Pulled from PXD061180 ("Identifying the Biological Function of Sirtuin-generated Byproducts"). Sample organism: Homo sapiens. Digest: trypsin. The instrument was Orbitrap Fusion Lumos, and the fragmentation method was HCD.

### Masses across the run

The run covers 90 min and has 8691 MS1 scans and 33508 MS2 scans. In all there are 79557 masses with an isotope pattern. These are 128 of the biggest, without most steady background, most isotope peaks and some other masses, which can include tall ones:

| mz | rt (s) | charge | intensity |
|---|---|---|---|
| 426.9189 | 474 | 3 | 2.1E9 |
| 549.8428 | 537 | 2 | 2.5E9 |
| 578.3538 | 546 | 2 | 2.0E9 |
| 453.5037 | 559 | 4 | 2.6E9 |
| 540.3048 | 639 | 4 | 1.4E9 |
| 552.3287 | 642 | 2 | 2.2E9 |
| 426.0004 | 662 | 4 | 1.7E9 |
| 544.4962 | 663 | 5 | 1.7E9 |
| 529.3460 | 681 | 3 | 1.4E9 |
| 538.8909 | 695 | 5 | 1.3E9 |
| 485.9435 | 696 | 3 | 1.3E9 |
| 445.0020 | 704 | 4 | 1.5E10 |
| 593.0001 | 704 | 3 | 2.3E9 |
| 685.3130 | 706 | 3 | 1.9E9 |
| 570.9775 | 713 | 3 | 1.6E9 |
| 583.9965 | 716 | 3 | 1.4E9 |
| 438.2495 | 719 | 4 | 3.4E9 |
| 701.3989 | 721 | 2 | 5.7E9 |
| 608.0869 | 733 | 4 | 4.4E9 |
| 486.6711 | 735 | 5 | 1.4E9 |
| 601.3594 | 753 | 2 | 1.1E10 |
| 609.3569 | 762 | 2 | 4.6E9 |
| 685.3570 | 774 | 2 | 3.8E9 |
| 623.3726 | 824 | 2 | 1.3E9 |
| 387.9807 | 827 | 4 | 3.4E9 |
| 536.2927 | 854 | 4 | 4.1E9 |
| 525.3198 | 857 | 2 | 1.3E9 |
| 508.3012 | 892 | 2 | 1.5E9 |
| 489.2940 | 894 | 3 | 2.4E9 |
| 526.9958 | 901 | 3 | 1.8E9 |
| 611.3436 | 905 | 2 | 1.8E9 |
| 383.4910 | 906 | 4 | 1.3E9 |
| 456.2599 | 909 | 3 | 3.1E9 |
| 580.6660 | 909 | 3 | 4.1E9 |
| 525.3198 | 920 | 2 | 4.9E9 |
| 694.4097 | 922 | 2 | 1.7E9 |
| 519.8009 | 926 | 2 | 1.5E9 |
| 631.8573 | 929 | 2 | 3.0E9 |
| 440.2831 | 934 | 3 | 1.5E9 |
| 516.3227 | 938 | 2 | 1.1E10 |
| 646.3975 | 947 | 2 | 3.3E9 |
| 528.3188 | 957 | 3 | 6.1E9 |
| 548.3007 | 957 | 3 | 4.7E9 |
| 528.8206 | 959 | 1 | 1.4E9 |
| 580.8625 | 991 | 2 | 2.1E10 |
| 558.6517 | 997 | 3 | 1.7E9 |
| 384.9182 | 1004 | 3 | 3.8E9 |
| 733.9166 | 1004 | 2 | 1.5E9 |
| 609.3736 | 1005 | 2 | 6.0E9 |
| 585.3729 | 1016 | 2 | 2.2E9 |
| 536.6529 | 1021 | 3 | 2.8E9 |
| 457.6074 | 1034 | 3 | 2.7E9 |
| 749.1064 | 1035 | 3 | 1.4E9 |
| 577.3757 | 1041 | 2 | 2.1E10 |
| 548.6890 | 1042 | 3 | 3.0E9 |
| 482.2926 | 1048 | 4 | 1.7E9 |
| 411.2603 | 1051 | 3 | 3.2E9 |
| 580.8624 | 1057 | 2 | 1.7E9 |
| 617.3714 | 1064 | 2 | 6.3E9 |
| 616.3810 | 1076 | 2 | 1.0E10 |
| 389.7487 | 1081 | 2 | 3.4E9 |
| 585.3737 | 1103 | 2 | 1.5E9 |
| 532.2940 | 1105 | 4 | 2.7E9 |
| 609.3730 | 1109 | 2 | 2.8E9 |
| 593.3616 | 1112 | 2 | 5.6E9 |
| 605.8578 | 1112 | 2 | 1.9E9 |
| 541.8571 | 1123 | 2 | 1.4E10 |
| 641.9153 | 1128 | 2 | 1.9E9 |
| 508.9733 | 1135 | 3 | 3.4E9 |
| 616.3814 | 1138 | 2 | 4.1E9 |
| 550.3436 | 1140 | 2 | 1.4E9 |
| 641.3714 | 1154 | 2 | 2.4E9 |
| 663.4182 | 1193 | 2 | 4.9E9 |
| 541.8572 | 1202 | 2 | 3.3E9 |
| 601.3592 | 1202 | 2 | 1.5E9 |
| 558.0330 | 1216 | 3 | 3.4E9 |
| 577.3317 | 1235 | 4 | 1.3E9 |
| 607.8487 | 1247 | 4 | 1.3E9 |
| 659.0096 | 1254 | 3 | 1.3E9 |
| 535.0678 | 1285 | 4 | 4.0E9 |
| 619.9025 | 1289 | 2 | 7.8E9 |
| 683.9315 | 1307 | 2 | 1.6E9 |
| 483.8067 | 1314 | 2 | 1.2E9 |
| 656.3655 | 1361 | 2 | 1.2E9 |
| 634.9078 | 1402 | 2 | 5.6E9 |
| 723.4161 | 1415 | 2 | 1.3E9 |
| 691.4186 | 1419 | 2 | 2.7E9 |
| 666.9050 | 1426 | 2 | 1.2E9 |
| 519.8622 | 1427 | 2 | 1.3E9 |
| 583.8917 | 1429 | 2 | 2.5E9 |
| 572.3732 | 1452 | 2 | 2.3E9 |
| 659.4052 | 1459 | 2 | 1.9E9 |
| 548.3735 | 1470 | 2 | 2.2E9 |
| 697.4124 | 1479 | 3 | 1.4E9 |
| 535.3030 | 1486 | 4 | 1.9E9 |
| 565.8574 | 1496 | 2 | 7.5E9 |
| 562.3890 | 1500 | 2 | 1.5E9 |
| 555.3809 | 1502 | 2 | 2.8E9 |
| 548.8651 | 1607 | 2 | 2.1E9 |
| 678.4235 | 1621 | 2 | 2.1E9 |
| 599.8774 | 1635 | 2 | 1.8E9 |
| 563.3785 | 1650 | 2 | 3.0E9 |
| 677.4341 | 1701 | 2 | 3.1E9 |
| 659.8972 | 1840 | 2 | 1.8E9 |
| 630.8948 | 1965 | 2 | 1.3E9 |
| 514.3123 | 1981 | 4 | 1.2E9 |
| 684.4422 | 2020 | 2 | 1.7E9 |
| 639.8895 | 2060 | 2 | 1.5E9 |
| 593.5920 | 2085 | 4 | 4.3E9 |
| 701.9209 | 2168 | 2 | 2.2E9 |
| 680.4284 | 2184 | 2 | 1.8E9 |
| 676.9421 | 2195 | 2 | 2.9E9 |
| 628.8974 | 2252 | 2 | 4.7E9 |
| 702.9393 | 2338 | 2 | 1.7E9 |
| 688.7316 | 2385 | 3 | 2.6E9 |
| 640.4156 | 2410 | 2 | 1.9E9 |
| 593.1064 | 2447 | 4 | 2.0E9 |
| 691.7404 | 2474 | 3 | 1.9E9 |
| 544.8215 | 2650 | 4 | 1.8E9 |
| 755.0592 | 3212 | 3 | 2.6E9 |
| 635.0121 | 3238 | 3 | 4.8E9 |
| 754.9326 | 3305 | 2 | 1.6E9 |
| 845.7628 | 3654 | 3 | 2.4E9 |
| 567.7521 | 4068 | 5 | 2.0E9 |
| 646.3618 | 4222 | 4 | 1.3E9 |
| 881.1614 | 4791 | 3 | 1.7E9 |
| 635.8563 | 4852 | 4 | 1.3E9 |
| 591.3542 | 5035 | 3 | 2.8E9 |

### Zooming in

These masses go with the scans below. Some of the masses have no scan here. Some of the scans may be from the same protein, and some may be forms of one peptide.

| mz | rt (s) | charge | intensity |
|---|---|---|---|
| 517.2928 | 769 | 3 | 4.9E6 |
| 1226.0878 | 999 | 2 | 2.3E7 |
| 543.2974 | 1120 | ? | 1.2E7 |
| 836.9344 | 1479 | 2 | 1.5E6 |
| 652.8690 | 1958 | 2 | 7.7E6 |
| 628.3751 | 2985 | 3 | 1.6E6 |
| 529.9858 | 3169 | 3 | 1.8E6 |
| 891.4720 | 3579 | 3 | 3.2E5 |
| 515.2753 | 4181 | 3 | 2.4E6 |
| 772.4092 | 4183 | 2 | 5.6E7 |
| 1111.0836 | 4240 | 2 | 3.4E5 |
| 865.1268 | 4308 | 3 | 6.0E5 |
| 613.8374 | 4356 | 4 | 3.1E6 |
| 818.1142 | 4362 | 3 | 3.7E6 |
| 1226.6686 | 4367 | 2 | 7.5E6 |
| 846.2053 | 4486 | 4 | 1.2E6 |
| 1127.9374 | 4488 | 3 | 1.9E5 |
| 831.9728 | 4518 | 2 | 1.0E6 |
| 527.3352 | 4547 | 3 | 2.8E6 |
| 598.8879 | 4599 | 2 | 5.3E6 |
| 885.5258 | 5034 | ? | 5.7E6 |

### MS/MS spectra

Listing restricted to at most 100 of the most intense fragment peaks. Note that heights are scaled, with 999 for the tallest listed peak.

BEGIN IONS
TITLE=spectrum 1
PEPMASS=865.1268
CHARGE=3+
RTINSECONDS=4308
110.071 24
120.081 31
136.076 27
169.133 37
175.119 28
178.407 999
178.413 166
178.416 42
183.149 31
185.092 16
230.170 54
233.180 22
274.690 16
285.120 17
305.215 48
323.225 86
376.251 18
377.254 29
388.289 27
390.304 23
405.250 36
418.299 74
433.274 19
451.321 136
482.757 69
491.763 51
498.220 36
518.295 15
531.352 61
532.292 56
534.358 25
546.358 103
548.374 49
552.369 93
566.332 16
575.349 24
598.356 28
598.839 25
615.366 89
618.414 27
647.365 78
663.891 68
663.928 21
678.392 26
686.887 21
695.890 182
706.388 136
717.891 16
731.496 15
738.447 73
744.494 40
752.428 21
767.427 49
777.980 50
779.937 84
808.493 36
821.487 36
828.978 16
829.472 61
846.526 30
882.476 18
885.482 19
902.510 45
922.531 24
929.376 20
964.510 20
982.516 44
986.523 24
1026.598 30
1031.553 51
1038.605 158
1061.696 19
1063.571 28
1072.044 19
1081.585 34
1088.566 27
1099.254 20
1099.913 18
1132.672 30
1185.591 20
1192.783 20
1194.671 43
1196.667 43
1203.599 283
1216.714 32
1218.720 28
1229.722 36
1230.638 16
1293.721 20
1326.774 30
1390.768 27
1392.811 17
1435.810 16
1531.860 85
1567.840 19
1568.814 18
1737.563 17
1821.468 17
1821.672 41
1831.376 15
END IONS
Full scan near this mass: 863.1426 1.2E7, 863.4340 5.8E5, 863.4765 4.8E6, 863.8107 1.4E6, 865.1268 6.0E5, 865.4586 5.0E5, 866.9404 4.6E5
What each peak is: cleaved tag (305.215), a1 (390.304), internal-PPPL (405.250), b1 (418.299), y1 (451.321), internal-PVEGD (498.220), y2-H2O (534.358), b2 (546.358), y2 (552.369), y7 2+ (598.839), y8-CH4SO 2+ (615.366), y8 2+ (647.365), y9-CH4SO 2+ (663.891), a3 (678.392), y9-H2O 2+ (686.887), y9 2+ (695.890), b3 (706.388), y3 (738.447), y4-CH4SO (821.487), y4 (885.482), b5 (902.510), y5-CH4SO (922.531), y5 (986.523), b6 (1031.553), b7 (1088.566), y7-CH4SO (1132.672), b8-H2O (1185.591), y7 (1196.667), b8 (1203.599), y8-CH4SO (1229.722), y8 (1293.721), y9-CH4SO (1326.774), y9 (1390.768)
First choice: [TMTpro]-LQC[Carbamidomethyl]PVEGDPPPLTM[Oxidation]WTK[TMTpro] 99%
From: Fibroblast growth factor receptor-like 1 (FGFRL1, Q8N441)

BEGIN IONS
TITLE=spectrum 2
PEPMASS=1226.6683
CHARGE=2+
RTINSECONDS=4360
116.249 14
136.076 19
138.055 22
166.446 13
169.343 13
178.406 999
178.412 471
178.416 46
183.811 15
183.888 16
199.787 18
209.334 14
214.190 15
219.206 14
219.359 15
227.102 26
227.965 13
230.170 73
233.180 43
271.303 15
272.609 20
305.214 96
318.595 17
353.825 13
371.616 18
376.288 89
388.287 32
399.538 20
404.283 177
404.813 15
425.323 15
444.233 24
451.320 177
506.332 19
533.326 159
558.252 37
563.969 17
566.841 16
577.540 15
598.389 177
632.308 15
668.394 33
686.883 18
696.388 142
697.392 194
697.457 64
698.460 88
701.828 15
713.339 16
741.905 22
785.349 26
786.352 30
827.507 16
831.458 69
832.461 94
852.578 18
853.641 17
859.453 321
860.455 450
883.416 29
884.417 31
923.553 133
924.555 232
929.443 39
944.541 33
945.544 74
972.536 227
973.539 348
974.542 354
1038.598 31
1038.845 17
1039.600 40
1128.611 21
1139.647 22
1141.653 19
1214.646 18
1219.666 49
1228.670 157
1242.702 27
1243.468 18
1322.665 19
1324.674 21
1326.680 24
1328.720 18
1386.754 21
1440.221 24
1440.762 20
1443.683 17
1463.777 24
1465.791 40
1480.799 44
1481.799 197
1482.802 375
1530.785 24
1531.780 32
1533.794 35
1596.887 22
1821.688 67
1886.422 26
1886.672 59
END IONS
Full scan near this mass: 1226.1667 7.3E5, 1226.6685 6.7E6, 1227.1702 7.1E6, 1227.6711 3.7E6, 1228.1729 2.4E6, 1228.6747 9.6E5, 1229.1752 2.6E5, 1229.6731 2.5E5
What each peak is: immonium Y (136.076), cleaved tag (305.214), a1 (376.288), b1 (404.283), y1 (451.320), b2 (533.326), internal-PGSTTN (558.252), y2 (598.389), a3 (668.394), b3 (696.388), y3 (697.457), a4 (831.458), b4 (859.453), y5 (923.553), a5 (944.541), b5 (972.536), y11-NH3 (1463.777), y11 (1480.799)
First choice: [TMTpro]-VEYYIPGSTTNPEVFK[TMTpro] 99%
From: CUB domain-containing protein 1 (CDCP1, Q9H5V8)

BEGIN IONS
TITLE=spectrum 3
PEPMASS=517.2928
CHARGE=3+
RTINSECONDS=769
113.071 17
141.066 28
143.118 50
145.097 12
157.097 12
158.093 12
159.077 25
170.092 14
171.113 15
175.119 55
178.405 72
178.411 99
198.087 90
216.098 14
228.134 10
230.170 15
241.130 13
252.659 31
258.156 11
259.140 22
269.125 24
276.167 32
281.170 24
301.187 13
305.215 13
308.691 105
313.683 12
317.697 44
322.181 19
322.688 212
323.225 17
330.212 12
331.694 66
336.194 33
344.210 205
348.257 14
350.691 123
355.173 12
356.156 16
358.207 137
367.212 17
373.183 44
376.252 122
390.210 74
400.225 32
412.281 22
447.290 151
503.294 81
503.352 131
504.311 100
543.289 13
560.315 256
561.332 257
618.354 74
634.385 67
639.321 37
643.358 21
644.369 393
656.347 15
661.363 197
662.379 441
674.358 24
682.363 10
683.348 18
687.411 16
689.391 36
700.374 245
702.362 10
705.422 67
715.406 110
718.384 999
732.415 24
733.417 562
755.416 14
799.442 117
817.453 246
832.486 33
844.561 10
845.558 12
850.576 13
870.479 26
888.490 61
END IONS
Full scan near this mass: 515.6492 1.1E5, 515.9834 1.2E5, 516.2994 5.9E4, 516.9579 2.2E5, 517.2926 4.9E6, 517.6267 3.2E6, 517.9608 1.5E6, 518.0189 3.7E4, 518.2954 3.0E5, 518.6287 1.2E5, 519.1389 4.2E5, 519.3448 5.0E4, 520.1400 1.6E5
What each peak is: internal-GT-H2O (141.066), internal-AV-CO (143.118), internal-VG (157.097), y1-NH3 (158.093), internal-GT (159.077), internal-AV (171.113), y1 (175.119), internal-NT-H2O (198.087), internal-NT (216.098), internal-LN (228.134), y2-H2O (258.156), y2-NH3 (259.140), y2 (276.167), cleaved tag (305.215), y6-H2O 2+ (322.181), a1 (348.257), y7-H2O 2+ (350.691), y3-NH3 (373.183), b1 (376.252), y3 (390.210), y8-H2O 2+ (400.225), b2 (447.290), y4 (503.294), b3 (504.311), y5-NH3 (543.289), y5 (560.315), b4 (561.332), a5 (634.385), y6-H2O (643.358), b5-H2O (644.369), y6 (661.363), b5 (662.379), y7-H2O (700.374), a6 (705.422), b6-H2O (715.406), y7 (718.384), b6 (733.417), y8-H2O (799.442), y8 (817.453), b7 (832.486), y9-H2O (870.479), y9 (888.490)
First choice: [TMTpro]-AAGGTAVGTGLNTR 99%
From: Fumarate hydratase, mitochondrial (FH, P07954)

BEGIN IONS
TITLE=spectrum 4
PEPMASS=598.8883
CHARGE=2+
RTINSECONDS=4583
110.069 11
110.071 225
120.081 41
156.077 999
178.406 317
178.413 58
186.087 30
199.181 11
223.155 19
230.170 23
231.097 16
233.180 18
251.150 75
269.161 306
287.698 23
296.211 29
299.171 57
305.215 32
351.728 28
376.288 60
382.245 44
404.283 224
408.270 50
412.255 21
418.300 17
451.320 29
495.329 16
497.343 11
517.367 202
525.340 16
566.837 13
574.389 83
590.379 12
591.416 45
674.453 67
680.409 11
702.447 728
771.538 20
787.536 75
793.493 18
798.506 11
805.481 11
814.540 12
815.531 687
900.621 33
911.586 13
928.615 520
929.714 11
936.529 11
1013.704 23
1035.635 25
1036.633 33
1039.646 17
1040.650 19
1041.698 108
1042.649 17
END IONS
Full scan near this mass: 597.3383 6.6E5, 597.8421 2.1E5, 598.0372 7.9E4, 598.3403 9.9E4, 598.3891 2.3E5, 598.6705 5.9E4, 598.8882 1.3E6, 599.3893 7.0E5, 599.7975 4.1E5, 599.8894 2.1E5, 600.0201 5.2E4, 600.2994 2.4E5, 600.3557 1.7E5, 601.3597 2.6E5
What each peak is: immonium H (110.071), y1 (156.077), internal-GQ (186.087), y2-H2O (251.150), y2 (269.161), internal-IGQ (299.171), cleaved tag (305.215), a1 (376.288), y3 (382.245), b1 (404.283), internal-IGQL (412.255), y4 (495.329), b2 (517.367), b3 (574.389), precursor-NH3 2+ (590.379), a4 (674.453), y6 (680.409), b4 (702.447), a5 (787.536), y7 (793.493), b5-NH3 (798.506), b5 (815.531), a6 (900.621), b6-NH3 (911.586), b6 (928.615), a7 (1013.704), b7 (1041.698)
First choice: [TMTpro]-VIGQLLLH 99%
From: E3 ubiquitin-protein ligase RNF149 (RNF149, Q8NC42)

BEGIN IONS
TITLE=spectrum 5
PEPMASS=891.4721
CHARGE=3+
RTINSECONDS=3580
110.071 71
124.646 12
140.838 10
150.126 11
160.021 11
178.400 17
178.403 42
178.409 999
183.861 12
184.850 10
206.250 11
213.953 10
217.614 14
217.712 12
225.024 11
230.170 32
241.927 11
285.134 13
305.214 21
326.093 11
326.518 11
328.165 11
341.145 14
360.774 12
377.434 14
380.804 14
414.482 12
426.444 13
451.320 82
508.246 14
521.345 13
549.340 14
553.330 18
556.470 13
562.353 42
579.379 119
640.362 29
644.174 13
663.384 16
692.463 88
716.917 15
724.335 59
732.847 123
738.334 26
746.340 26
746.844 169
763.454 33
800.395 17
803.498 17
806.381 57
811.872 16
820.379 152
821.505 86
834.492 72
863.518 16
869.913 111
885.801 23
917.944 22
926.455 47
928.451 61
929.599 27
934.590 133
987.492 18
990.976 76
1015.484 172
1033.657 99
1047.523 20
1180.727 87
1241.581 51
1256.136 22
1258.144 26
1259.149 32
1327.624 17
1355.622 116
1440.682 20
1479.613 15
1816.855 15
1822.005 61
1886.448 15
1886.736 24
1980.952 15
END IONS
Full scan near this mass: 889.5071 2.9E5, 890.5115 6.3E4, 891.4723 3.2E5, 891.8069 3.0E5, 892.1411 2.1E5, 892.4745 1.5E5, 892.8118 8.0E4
What each peak is: immonium H (110.071), internal-HF (285.134), cleaved tag (305.214), internal-PEN (341.145), y1 (451.320), b2 (553.330), y2-NH3 (562.353), y2 (579.379), b3 (640.362), y3 (692.463), b10-NH3 2+ (738.334), b10 2+ (746.844), b4 (800.395), y4-H2O (803.498), b11-NH3 2+ (811.872), b11 2+ (820.379), y4 (821.505), b12 2+ (869.913), precursor-NH3 3+ (885.801), b13-NH3 2+ (917.944), b13 2+ (926.455), b5 (928.451), y5 (934.590), a6 (987.492), b14 2+ (990.976), b6 (1015.484), y6 (1033.657), b15 2+ (1047.523), y7 (1180.727), b8 (1241.581), a9 (1327.624), b9 (1355.622), b14 (1980.952)
First choice: [TMTpro]-TFSC[Carbamidomethyl]QSPENHFVIEIQK[TMTpro] 99%
From: CUB domain-containing protein 1 (CDCP1, Q9H5V8)

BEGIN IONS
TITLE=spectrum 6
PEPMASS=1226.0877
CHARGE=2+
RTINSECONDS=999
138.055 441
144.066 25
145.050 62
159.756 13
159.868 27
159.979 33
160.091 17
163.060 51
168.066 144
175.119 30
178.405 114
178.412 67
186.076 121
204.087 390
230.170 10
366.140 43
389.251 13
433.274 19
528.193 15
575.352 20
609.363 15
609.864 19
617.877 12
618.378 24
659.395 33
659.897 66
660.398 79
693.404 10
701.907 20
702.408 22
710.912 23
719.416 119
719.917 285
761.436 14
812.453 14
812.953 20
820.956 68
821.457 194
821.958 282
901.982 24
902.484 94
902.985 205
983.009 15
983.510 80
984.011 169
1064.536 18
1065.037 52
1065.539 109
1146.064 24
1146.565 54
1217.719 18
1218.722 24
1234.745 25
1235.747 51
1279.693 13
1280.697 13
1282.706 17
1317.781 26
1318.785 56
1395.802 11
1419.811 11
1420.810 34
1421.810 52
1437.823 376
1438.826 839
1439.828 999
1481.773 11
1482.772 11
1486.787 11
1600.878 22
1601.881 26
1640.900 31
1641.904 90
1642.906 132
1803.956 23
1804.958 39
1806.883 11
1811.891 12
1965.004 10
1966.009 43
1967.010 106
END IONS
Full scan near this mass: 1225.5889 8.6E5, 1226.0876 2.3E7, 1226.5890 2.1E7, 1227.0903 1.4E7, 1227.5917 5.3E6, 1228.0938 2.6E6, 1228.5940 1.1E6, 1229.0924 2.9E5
What each peak is: oxonium HexNAc fragment (138.055), oxonium HexNAc fragment (144.066), oxonium HexNAc-2H2O (168.066), y1 (175.119), oxonium HexNAc-H2O (186.076), oxonium HexNAc (204.087), oxonium HexHexNAc (366.140), y3 (389.251), b1 (433.274), oxonium Hex2HexNAc (528.193), y5 (575.352), Y0 2+ (617.877), b3 (660.398), Y1 2+ (719.416), Y2 2+ (820.956), Y3 2+ (901.982), Y4 2+ (983.009), Y0 (1234.745), Y1 (1437.823), Y2 (1640.900), Y4 (1965.004)
First choice: [TMTpro]-QN[Glycan:HexNAc2Hex5]ISVTLR 90%
From: CUB domain-containing protein 1 (CDCP1, Q9H5V8)

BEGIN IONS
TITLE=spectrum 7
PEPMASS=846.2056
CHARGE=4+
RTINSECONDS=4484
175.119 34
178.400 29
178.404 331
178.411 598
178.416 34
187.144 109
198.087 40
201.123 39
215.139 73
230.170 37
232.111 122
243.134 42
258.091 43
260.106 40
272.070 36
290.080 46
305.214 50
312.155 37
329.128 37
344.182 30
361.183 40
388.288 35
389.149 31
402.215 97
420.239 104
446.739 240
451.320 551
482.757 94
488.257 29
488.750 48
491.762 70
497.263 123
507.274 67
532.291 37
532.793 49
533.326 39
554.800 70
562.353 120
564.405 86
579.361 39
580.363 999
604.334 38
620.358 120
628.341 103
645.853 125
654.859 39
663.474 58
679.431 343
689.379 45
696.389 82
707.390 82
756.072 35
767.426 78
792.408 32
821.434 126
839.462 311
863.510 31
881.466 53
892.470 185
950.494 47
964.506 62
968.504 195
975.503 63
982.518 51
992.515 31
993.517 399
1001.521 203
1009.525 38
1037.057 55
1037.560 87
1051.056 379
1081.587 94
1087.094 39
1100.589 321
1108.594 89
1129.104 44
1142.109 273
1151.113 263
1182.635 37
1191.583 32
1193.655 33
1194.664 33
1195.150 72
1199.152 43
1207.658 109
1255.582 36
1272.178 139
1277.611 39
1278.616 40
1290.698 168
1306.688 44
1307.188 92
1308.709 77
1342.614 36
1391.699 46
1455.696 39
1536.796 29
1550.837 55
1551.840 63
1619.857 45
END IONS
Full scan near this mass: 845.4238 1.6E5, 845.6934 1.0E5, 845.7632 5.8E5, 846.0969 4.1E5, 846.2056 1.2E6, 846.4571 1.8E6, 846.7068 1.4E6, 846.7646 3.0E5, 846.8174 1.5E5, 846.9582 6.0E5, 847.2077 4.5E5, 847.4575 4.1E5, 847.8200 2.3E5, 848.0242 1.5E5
What each peak is: internal-TL-CO (187.144), internal-SL (201.123), internal-TL (215.139), internal-C[Carbamidomethyl]V-CO (232.111), internal-LE (243.134), internal-PC[Carbamidomethyl] (258.091), internal-C[Carbamidomethyl]V (260.106), internal-EC[Carbamidomethyl]-H2O (272.070), internal-EC[Carbamidomethyl] (290.080), cleaved tag (305.214), internal-PC[Carbamidomethyl]A (329.128), internal-TLE (344.182), internal-EC[Carbamidomethyl]V (389.149), b1 (420.239), y1 (451.320), b2 (507.274), y6-H2O 2+ (532.291), y6-H2O 2+ iso1 (532.793), y2-H2O (562.353), y2 (580.363), b3 (620.358), y3 (679.431), b4-H2O (689.379), b4 (707.390), b5 (821.434), y4 (839.462), b6 (892.470), y5-H2O (950.494), y5 (968.504), b7-H2O (975.503), b17-H2O 2+ (992.515), b7 (993.517), b17 2+ (1001.521), b18 2+ (1051.056), y6 (1081.587), b19 2+ (1100.589), b20-H2O 2+ (1142.109), b20 2+ (1151.113), y7 (1182.635), y19 2+ (1195.150), b21-NH3 2+ (1199.152), b21 2+ (1207.658), b22 2+ (1272.178)
First choice: [TMTpro]-DSLSNATPC[Carbamidomethyl]AVLRPSGAVVTLEC[Carbamidomethyl]VEK[TMTpro] 99%
From: Nitric oxide synthase-interacting protein (NOSIP, Q9Y314)
Probable co-eluting peptide: [TMTpro]-DLYANTVLSGGTTM[Oxidation]YPGIADR, charge 3, m/z 845.76; its peaks: y1 (175.119), y3 (361.183), b2 (533.326), y6 (628.341), b3 (696.389), b4 (767.426), b5 (881.466), b6 (982.518), b8 (1194.664)

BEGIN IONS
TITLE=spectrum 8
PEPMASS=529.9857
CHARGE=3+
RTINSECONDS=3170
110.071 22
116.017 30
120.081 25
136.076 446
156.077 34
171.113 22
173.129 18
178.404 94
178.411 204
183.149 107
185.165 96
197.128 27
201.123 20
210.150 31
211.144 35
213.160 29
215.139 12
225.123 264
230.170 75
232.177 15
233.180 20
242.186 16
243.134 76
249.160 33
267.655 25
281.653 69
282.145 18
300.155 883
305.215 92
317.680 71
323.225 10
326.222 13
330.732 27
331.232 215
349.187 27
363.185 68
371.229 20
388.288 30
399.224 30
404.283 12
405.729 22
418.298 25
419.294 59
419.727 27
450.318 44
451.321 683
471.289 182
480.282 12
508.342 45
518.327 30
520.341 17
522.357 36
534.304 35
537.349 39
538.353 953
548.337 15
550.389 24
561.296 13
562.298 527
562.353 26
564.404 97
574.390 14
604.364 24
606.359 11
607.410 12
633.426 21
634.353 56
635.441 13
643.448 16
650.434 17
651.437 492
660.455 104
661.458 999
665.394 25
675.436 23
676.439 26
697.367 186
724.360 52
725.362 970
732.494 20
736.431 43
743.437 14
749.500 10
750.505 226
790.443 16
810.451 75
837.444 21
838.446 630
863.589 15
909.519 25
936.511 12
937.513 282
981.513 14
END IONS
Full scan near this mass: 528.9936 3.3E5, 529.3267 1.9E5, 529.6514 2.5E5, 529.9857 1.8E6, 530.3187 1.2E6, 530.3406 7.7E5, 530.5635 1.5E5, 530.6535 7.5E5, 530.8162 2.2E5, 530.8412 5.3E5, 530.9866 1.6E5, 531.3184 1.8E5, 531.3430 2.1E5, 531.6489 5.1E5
What each peak is: immonium Y (136.076), internal-IS-CO (173.129), internal-IV-CO (185.165), internal-IS (201.123), internal-IV (213.160), cleaved tag (305.215), y3 2+ (326.222), y1 (451.321), y2-H2O (520.341), a2 (534.304), y2 (538.353), b2 (562.298), y3-H2O (633.426), y3 (651.437), a3 (697.367), b3 (725.362), y4-H2O (732.494), y4 (750.505), a4 (810.451), b4 (838.446), y5 (863.589), a5 (909.519), b5 (937.513)
First choice: [TMTpro]-PC[Carbamidomethyl]YIVISK[TMTpro] 99%
From: CUB domain-containing protein 1 (CDCP1, Q9H5V8)

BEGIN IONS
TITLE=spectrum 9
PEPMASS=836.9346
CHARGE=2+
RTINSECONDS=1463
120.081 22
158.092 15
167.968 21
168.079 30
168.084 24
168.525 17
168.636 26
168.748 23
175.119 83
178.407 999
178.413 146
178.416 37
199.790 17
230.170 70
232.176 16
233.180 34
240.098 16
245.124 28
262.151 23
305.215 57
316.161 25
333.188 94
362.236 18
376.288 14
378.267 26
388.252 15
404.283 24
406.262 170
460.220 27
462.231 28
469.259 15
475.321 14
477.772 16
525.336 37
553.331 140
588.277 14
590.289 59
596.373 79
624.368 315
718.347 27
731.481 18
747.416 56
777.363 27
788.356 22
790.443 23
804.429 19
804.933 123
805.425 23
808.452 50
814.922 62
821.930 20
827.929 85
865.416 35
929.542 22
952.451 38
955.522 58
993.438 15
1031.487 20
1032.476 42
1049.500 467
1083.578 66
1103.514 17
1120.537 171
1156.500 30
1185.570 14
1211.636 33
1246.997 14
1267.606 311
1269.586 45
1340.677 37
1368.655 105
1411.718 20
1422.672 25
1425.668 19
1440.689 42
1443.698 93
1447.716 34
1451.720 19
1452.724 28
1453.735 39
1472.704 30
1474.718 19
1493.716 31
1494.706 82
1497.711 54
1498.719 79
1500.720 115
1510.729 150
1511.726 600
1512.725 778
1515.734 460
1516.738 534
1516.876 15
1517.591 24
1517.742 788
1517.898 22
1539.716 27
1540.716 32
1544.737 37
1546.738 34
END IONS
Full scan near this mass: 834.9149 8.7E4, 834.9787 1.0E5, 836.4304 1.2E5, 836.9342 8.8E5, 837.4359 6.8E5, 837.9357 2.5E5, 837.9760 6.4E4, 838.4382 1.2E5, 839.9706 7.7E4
What each peak is: immonium F (120.081), y1-NH3 (158.092), y1 (175.119), y2-NH3 (245.124), y2 (262.151), cleaved tag (305.215), y3-NH3 (316.161), y3 (333.188), a1 (378.267), b1 (406.262), internal-PSFQ (460.220), y4 (462.231), a2 (525.336), b2 (553.331), internal-PSFQQ (588.277), y5 (590.289), a3 (596.373), b3 (624.368), y6 (718.347), b5-H2O (790.443), b5 (808.452), precursor-H2O 2+ (827.929), y7 (865.416), y8 (952.451), b6 (955.522), y9-H2O (1031.487), y9-NH3 (1032.476), y9 (1049.500), b7 (1083.578), y10-NH3 (1103.514), y10 (1120.537), b8 (1211.636), y11 (1267.606), b9 (1340.677), b10 (1411.718)
First choice: [TMTpro]-TFAPSFQQEASR 99%
From: CUB domain-containing protein 1 (CDCP1, Q9H5V8)

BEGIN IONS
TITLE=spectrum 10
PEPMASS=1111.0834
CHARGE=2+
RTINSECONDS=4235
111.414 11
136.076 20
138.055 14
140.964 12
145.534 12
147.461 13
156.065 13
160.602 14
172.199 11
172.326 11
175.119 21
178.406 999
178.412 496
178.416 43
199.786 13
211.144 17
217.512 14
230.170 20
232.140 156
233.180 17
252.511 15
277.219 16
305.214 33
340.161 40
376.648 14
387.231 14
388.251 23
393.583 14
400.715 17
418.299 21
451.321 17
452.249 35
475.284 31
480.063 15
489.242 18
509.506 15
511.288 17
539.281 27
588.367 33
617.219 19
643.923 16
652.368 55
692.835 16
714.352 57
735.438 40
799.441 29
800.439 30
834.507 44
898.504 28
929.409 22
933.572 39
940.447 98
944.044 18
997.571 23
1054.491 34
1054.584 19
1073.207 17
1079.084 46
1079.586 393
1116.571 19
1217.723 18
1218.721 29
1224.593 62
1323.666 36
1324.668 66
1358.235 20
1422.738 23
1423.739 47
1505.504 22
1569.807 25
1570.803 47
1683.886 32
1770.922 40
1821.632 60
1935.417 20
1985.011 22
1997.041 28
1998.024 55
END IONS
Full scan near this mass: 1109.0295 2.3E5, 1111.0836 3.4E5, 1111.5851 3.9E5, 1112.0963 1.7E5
What each peak is: y1 (175.119), y2 (232.140), cleaved tag (305.214), b1 (452.249), b2-CH4SO (475.284), y5 (489.242), a2 (511.288), b2 (539.281), b3-CH4SO (588.367), b3 (652.368), y8 (714.352), b4-CH4SO (735.438), b4 (799.441), b4 iso1 (800.439), b5-CH4SO (834.507), b5 (898.504), b6-CH4SO (933.572), y10 (940.447), b6 (997.571), y11 (1054.491), b7 (1054.584), precursor-CH4SO 2+ (1079.084), b9-CH4SO (1217.723), y13 (1224.593), y14 (1323.666), y15 (1422.738), y16 (1569.807), y16 iso1 (1570.803)
First choice: [TMTpro]-M[Oxidation]SIFVVGINPEGPAAADGR 99%
From: InaD-like protein (PATJ, Q8NI35)

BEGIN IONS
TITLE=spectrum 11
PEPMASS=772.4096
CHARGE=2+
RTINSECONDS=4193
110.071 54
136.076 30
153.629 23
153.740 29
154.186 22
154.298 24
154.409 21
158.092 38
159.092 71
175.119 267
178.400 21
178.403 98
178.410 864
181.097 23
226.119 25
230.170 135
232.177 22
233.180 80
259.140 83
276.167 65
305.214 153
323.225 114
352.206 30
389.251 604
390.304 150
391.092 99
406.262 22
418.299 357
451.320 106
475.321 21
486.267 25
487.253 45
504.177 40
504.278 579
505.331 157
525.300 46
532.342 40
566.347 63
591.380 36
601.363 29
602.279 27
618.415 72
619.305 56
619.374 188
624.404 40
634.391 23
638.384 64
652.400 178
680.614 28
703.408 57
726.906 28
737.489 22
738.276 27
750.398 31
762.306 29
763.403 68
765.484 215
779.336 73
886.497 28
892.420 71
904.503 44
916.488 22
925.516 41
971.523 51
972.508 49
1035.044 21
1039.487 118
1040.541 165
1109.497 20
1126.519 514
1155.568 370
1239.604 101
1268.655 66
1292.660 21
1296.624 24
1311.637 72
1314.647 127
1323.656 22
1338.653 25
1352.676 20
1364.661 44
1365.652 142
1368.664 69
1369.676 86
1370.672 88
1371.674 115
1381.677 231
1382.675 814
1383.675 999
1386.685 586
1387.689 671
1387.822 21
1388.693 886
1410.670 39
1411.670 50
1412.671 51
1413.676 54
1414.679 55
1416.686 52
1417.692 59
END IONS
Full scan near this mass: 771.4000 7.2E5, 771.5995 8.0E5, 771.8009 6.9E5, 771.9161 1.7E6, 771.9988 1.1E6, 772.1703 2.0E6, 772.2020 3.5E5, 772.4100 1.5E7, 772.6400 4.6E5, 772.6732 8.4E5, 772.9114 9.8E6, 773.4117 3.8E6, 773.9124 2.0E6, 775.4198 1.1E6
What each peak is: y1-NH3 (158.092), y1 (175.119), y2-NH3 (259.140), y2 (276.167), cleaved tag (305.214), y3 (389.251), a1 (390.304), internal-C[Carbamidomethyl]DD (391.092), b1 (418.299), y4-H2O (486.267), y4-NH3 (487.253), internal-LC[Carbamidomethyl]DD (504.177), y4 (504.278), b2 (505.331), y5-NH3 (602.279), y5 (619.305), a3 (624.404), b3-H2O (634.391), b3 (652.400), a4 (737.489), y6-NH3 (762.306), precursor-H2O 2+ (763.403), b4 (765.484), y6 (779.336), y7 (892.420), b5 (925.516), y8 (1039.487), b6 (1040.541), y9-NH3 (1109.497), y9 (1126.519), b7 (1155.568), b8 (1268.655)
First choice: [TMTpro]-ISFLC[Carbamidomethyl]DDLTR 99%
From: CUB domain-containing protein 1 (CDCP1, Q9H5V8)

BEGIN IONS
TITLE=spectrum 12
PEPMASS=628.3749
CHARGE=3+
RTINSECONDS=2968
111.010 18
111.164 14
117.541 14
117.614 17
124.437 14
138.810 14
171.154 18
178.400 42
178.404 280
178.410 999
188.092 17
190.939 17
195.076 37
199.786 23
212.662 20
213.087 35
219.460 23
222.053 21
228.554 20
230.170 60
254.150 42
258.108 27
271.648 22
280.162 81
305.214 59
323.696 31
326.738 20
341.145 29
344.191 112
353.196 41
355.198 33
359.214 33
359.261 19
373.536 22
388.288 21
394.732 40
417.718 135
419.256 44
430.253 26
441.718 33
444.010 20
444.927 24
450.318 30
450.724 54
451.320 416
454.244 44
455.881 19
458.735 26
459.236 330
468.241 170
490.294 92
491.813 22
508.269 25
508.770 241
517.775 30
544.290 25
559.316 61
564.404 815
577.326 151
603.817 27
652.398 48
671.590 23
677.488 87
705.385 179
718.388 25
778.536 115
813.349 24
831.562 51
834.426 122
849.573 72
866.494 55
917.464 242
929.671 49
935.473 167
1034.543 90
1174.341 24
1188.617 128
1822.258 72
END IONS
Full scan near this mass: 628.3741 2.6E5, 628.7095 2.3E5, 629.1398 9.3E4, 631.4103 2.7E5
What each peak is: internal-QE (258.108), cleaved tag (305.214), b1 (419.256), y1 (451.320), b2 (490.294), b3-H2O (559.316), y2 (564.404), b3 (577.326), y3 (677.488), b4 (705.385), y4 (778.536), y5-H2O (831.562), b5 (834.426), y5 (849.573), b6-H2O (917.464), b6 (935.473), b7 (1034.543), b9-H2O (1188.617)
First choice: [TMTpro]-NASQETVATILK[TMTpro] 99%
From: InaD-like protein (PATJ, Q8NI35)

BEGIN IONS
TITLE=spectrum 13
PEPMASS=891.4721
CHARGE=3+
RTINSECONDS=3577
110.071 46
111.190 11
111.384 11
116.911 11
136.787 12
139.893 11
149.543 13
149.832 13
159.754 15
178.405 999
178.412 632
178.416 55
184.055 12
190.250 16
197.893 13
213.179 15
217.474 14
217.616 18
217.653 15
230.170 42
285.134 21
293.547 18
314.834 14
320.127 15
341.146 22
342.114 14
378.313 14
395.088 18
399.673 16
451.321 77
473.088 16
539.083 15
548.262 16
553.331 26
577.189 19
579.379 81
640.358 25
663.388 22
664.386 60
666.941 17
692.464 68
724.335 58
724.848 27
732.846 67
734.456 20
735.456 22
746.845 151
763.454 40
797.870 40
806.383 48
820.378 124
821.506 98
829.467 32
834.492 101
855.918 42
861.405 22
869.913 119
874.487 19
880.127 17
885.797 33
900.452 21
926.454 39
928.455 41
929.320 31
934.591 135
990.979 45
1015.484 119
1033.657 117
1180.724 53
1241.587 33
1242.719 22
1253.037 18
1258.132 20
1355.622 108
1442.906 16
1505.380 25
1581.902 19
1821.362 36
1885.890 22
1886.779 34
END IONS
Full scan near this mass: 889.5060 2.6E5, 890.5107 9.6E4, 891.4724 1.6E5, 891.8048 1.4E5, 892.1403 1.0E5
The same precursor as scan 5 and at about the same time. Shared peaks include scan 5's b14 2+, y1, y2, y3, y4, y5, y6 and y7.
What each peak is: immonium H (110.071), y1-NH3 2+ (217.653), internal-PEN (341.146), y1 (451.321), b2 (553.331), y2 (579.379), b3 (640.358), y3 (692.464), b10 2+ (746.845), b11 2+ (820.378), y4 (821.506), y11 2+ (829.467), b12-NH3 2+ (861.405), b12 2+ (869.913), precursor-NH3 3+ (885.797), a5 (900.452), b13 2+ (926.454), b5 (928.455), y5 (934.591), b14 2+ (990.979), b6 (1015.484), y6 (1033.657), y7 (1180.724), b8 (1241.587), b9 (1355.622)
First choice: [TMTpro]-TFSC[Carbamidomethyl]QSPENHFVIEIQK[TMTpro] 99%
From: CUB domain-containing protein 1 (CDCP1, Q9H5V8)

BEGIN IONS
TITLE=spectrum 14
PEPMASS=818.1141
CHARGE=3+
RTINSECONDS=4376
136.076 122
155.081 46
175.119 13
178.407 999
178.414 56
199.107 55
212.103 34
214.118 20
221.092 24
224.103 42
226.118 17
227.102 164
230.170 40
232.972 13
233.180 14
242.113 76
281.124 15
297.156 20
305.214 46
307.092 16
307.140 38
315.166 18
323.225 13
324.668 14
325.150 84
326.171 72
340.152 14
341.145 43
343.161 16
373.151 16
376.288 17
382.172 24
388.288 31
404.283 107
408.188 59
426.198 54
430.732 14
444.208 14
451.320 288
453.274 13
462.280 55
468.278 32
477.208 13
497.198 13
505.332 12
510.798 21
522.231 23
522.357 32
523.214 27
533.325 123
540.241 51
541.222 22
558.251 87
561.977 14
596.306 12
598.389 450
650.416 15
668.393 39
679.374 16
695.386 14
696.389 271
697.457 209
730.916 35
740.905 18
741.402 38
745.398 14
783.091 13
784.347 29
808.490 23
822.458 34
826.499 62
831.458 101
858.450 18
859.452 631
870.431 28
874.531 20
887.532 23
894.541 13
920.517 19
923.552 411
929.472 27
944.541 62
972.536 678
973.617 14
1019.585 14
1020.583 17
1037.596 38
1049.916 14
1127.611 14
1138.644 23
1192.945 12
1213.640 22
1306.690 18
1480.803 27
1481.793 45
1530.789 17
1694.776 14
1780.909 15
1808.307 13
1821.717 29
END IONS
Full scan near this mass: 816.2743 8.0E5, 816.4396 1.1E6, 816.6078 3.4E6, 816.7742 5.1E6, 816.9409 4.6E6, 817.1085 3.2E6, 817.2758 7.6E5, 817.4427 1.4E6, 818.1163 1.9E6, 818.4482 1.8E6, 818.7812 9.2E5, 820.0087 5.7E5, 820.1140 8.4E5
The same neutral mass as scan 2, at another charge and at about the same time. Shared peaks include that scan's b3, b4, b5, y1, y2, y3, y5 and y11.
What each peak is: immonium Y (136.076), internal-PG (155.081), internal-PE-CO (199.107), internal-NP (212.103), internal-PGS-H2O (224.103), internal-PE (227.102), internal-PGS (242.113), cleaved tag (305.214), internal-PEV (326.171), internal-NPE (341.145), internal-PGST (343.161), a1 (376.288), b1 (404.283), internal-PGSTT (444.208), y1 (451.320), y5-H2O 2+ (453.274), y5 2+ (462.280), a2 (505.332), b2 (533.325), internal-PGSTTN (558.251), y2 (598.389), a3 (668.393), b3 (696.389), y3 (697.457), y11 2+ (740.905), y4-H2O (808.490), y4 (826.499), a4 (831.458), b4 (859.452), y5 (923.552), a5 (944.541), b5 (972.536), y6-H2O (1019.585), y6-H2O iso1 (1020.583), y6 (1037.596), y7 (1138.644), b8 (1213.640), y11 (1480.803)
First choice: [TMTpro]-VEYYIPGSTTNPEVFK[TMTpro] 99%
From: CUB domain-containing protein 1 (CDCP1, Q9H5V8)

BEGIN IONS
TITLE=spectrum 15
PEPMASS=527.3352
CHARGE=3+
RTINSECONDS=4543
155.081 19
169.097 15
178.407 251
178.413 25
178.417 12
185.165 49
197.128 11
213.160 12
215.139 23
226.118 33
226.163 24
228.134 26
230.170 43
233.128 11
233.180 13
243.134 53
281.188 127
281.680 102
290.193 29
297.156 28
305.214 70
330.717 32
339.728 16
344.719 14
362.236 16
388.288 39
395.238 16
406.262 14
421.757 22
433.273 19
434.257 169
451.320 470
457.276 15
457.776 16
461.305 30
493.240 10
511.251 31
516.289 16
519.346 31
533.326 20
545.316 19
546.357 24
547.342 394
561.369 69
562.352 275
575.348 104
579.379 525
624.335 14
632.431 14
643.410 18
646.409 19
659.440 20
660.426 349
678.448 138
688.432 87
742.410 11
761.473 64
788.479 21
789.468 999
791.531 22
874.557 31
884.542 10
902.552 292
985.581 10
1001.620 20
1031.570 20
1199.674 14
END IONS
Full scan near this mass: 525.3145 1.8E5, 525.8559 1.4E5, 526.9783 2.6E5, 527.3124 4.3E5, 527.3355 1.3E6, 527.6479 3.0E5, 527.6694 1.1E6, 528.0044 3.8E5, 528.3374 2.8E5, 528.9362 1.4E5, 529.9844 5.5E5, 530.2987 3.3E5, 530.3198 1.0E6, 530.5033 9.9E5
What each peak is: internal-LV-CO (185.165), internal-LV (213.160), internal-LE-CO (215.139), y1 2+ (226.163), internal-VQ (228.134), internal-LE (243.134), y2-NH3 2+ (281.680), y2 2+ (290.193), cleaved tag (305.214), y3 2+ (339.728), a1 (406.262), b1 (434.257), y1 (451.320), a2 (519.346), b2 (547.342), y2-H2O (561.369), y2-NH3 (562.352), y2 (579.379), a3 (632.431), b3 (660.426), y3 (678.448), a4 (761.473), b4 (789.468), y4 (791.531), a5 (874.557), b5-H2O (884.542), b5 (902.552), b6 (1001.620)
First choice: [TMTpro]-EILELVQK[TMTpro] 99%
From: E3 ubiquitin-protein ligase RNF149 (RNF149, Q8NC42)

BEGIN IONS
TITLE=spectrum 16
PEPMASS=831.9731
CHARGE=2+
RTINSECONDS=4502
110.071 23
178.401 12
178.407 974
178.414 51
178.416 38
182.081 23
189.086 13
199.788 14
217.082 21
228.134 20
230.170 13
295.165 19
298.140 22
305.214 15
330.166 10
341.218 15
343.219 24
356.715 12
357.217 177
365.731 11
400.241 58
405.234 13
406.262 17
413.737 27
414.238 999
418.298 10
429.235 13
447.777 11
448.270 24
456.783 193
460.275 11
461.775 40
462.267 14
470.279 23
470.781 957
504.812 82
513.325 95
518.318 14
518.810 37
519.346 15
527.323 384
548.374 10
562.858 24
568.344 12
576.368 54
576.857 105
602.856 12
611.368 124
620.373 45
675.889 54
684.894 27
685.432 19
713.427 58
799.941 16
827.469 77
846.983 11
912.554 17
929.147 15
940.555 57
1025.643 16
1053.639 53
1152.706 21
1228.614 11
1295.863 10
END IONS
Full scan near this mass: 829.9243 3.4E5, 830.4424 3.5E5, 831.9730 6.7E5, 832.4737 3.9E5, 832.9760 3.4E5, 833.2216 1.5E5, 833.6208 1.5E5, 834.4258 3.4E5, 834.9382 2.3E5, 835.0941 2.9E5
What each peak is: immonium H (110.071), y1 (182.081), internal-SE-CO (189.086), internal-SE (217.082), internal-NL (228.134), y2 (295.165), cleaved tag (305.214), internal-SEL (330.166), internal-NLL (341.218), b1 (406.262), internal-LVSE (429.235), b6-H2O 2+ (461.775), b6-NH3 2+ (462.267), b6 2+ (470.781), b7-H2O 2+ (518.318), b7-NH3 2+ (518.810), b2 (519.346), b7 2+ (527.323), a3 (548.374), b8-NH3 2+ (568.344), b3 (576.368), b8 2+ (576.857), b9-H2O 2+ (611.368), b9 2+ (620.373), b10-H2O 2+ (675.889), b10 2+ (684.894), a4 (685.432), b4 (713.427), b5 (827.469), a6 (912.554), b6 (940.555), a7 (1025.643), b7 (1053.639), b8 (1152.706)
First choice: [TMTpro]-TLGHNLLVSELY 99%
From: Cullin-4A (CUL4A, Q13619)

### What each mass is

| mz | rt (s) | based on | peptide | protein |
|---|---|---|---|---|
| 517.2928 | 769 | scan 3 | [TMTpro]-AAGGTAVGTGLNTR | FH |
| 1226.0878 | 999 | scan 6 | [TMTpro]-QN[Glycan:HexNAc2Hex5]ISVTLR | CDCP1 |
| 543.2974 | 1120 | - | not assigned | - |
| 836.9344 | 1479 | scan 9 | [TMTpro]-TFAPSFQQEASR | CDCP1 |
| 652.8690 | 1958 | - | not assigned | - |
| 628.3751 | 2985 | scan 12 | [TMTpro]-NASQETVATILK[TMTpro] | PATJ |
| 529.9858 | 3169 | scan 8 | [TMTpro]-PC[Carbamidomethyl]YIVISK[TMTpro] | CDCP1 |
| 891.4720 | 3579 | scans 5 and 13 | [TMTpro]-TFSC[Carbamidomethyl]QSPENHFVIEIQK[TMTpro] | CDCP1 |
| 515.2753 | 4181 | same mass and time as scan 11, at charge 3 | [TMTpro]-ISFLC[Carbamidomethyl]DDLTR | CDCP1 |
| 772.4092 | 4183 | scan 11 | [TMTpro]-ISFLC[Carbamidomethyl]DDLTR | CDCP1 |
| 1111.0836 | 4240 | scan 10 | [TMTpro]-M[Oxidation]SIFVVGINPEGPAAADGR | PATJ |
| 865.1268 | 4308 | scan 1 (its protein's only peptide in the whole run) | [TMTpro]-LQC[Carbamidomethyl]PVEGDPPPLTM[Oxidation]WTK[TMTpro] | FGFRL1 (rests on one peptide) |
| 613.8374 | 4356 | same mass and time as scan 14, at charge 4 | [TMTpro]-VEYYIPGSTTNPEVFK[TMTpro] | CDCP1 |
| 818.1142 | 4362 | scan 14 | [TMTpro]-VEYYIPGSTTNPEVFK[TMTpro] | CDCP1 |
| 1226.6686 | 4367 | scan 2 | [TMTpro]-VEYYIPGSTTNPEVFK[TMTpro] | CDCP1 |
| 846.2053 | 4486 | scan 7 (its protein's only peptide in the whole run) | [TMTpro]-DSLSNATPC[Carbamidomethyl]AVLRPSGAVVTLEC[Carbamidomethyl]VEK[TMTpro] | NOSIP (rests on one peptide) |
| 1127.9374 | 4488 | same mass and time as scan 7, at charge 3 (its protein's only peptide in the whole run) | [TMTpro]-DSLSNATPC[Carbamidomethyl]AVLRPSGAVVTLEC[Carbamidomethyl]VEK[TMTpro] | NOSIP (rests on one peptide) |
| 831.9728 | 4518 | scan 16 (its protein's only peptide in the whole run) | [TMTpro]-TLGHNLLVSELY | CUL4A (rests on one peptide) |
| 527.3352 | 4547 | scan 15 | [TMTpro]-EILELVQK[TMTpro] | RNF149 |
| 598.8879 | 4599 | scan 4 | [TMTpro]-VIGQLLLH | RNF149 |
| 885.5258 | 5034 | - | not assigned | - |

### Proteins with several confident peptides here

- Scans 2, 5, 6, 8, 9, 11, 13 and 14: 6 peptides of CUB domain-containing protein 1 (CDCP1, Q9H5V8). These scans cover residues 55-62, 79-95, 281-296, 397-406 and 511-530 of its 836 residues.
- Scans 4 and 15: 2 peptides of E3 ubiquitin-protein ligase RNF149 (RNF149, Q8NC42). These scans cover residues 170-177 and 246-253 of its 400 residues.
- Scans 10 and 12: 2 peptides of InaD-like protein (PATJ, Q8NI35). These scans cover residues 1262-1280 and 1590-1601 of its 1801 residues.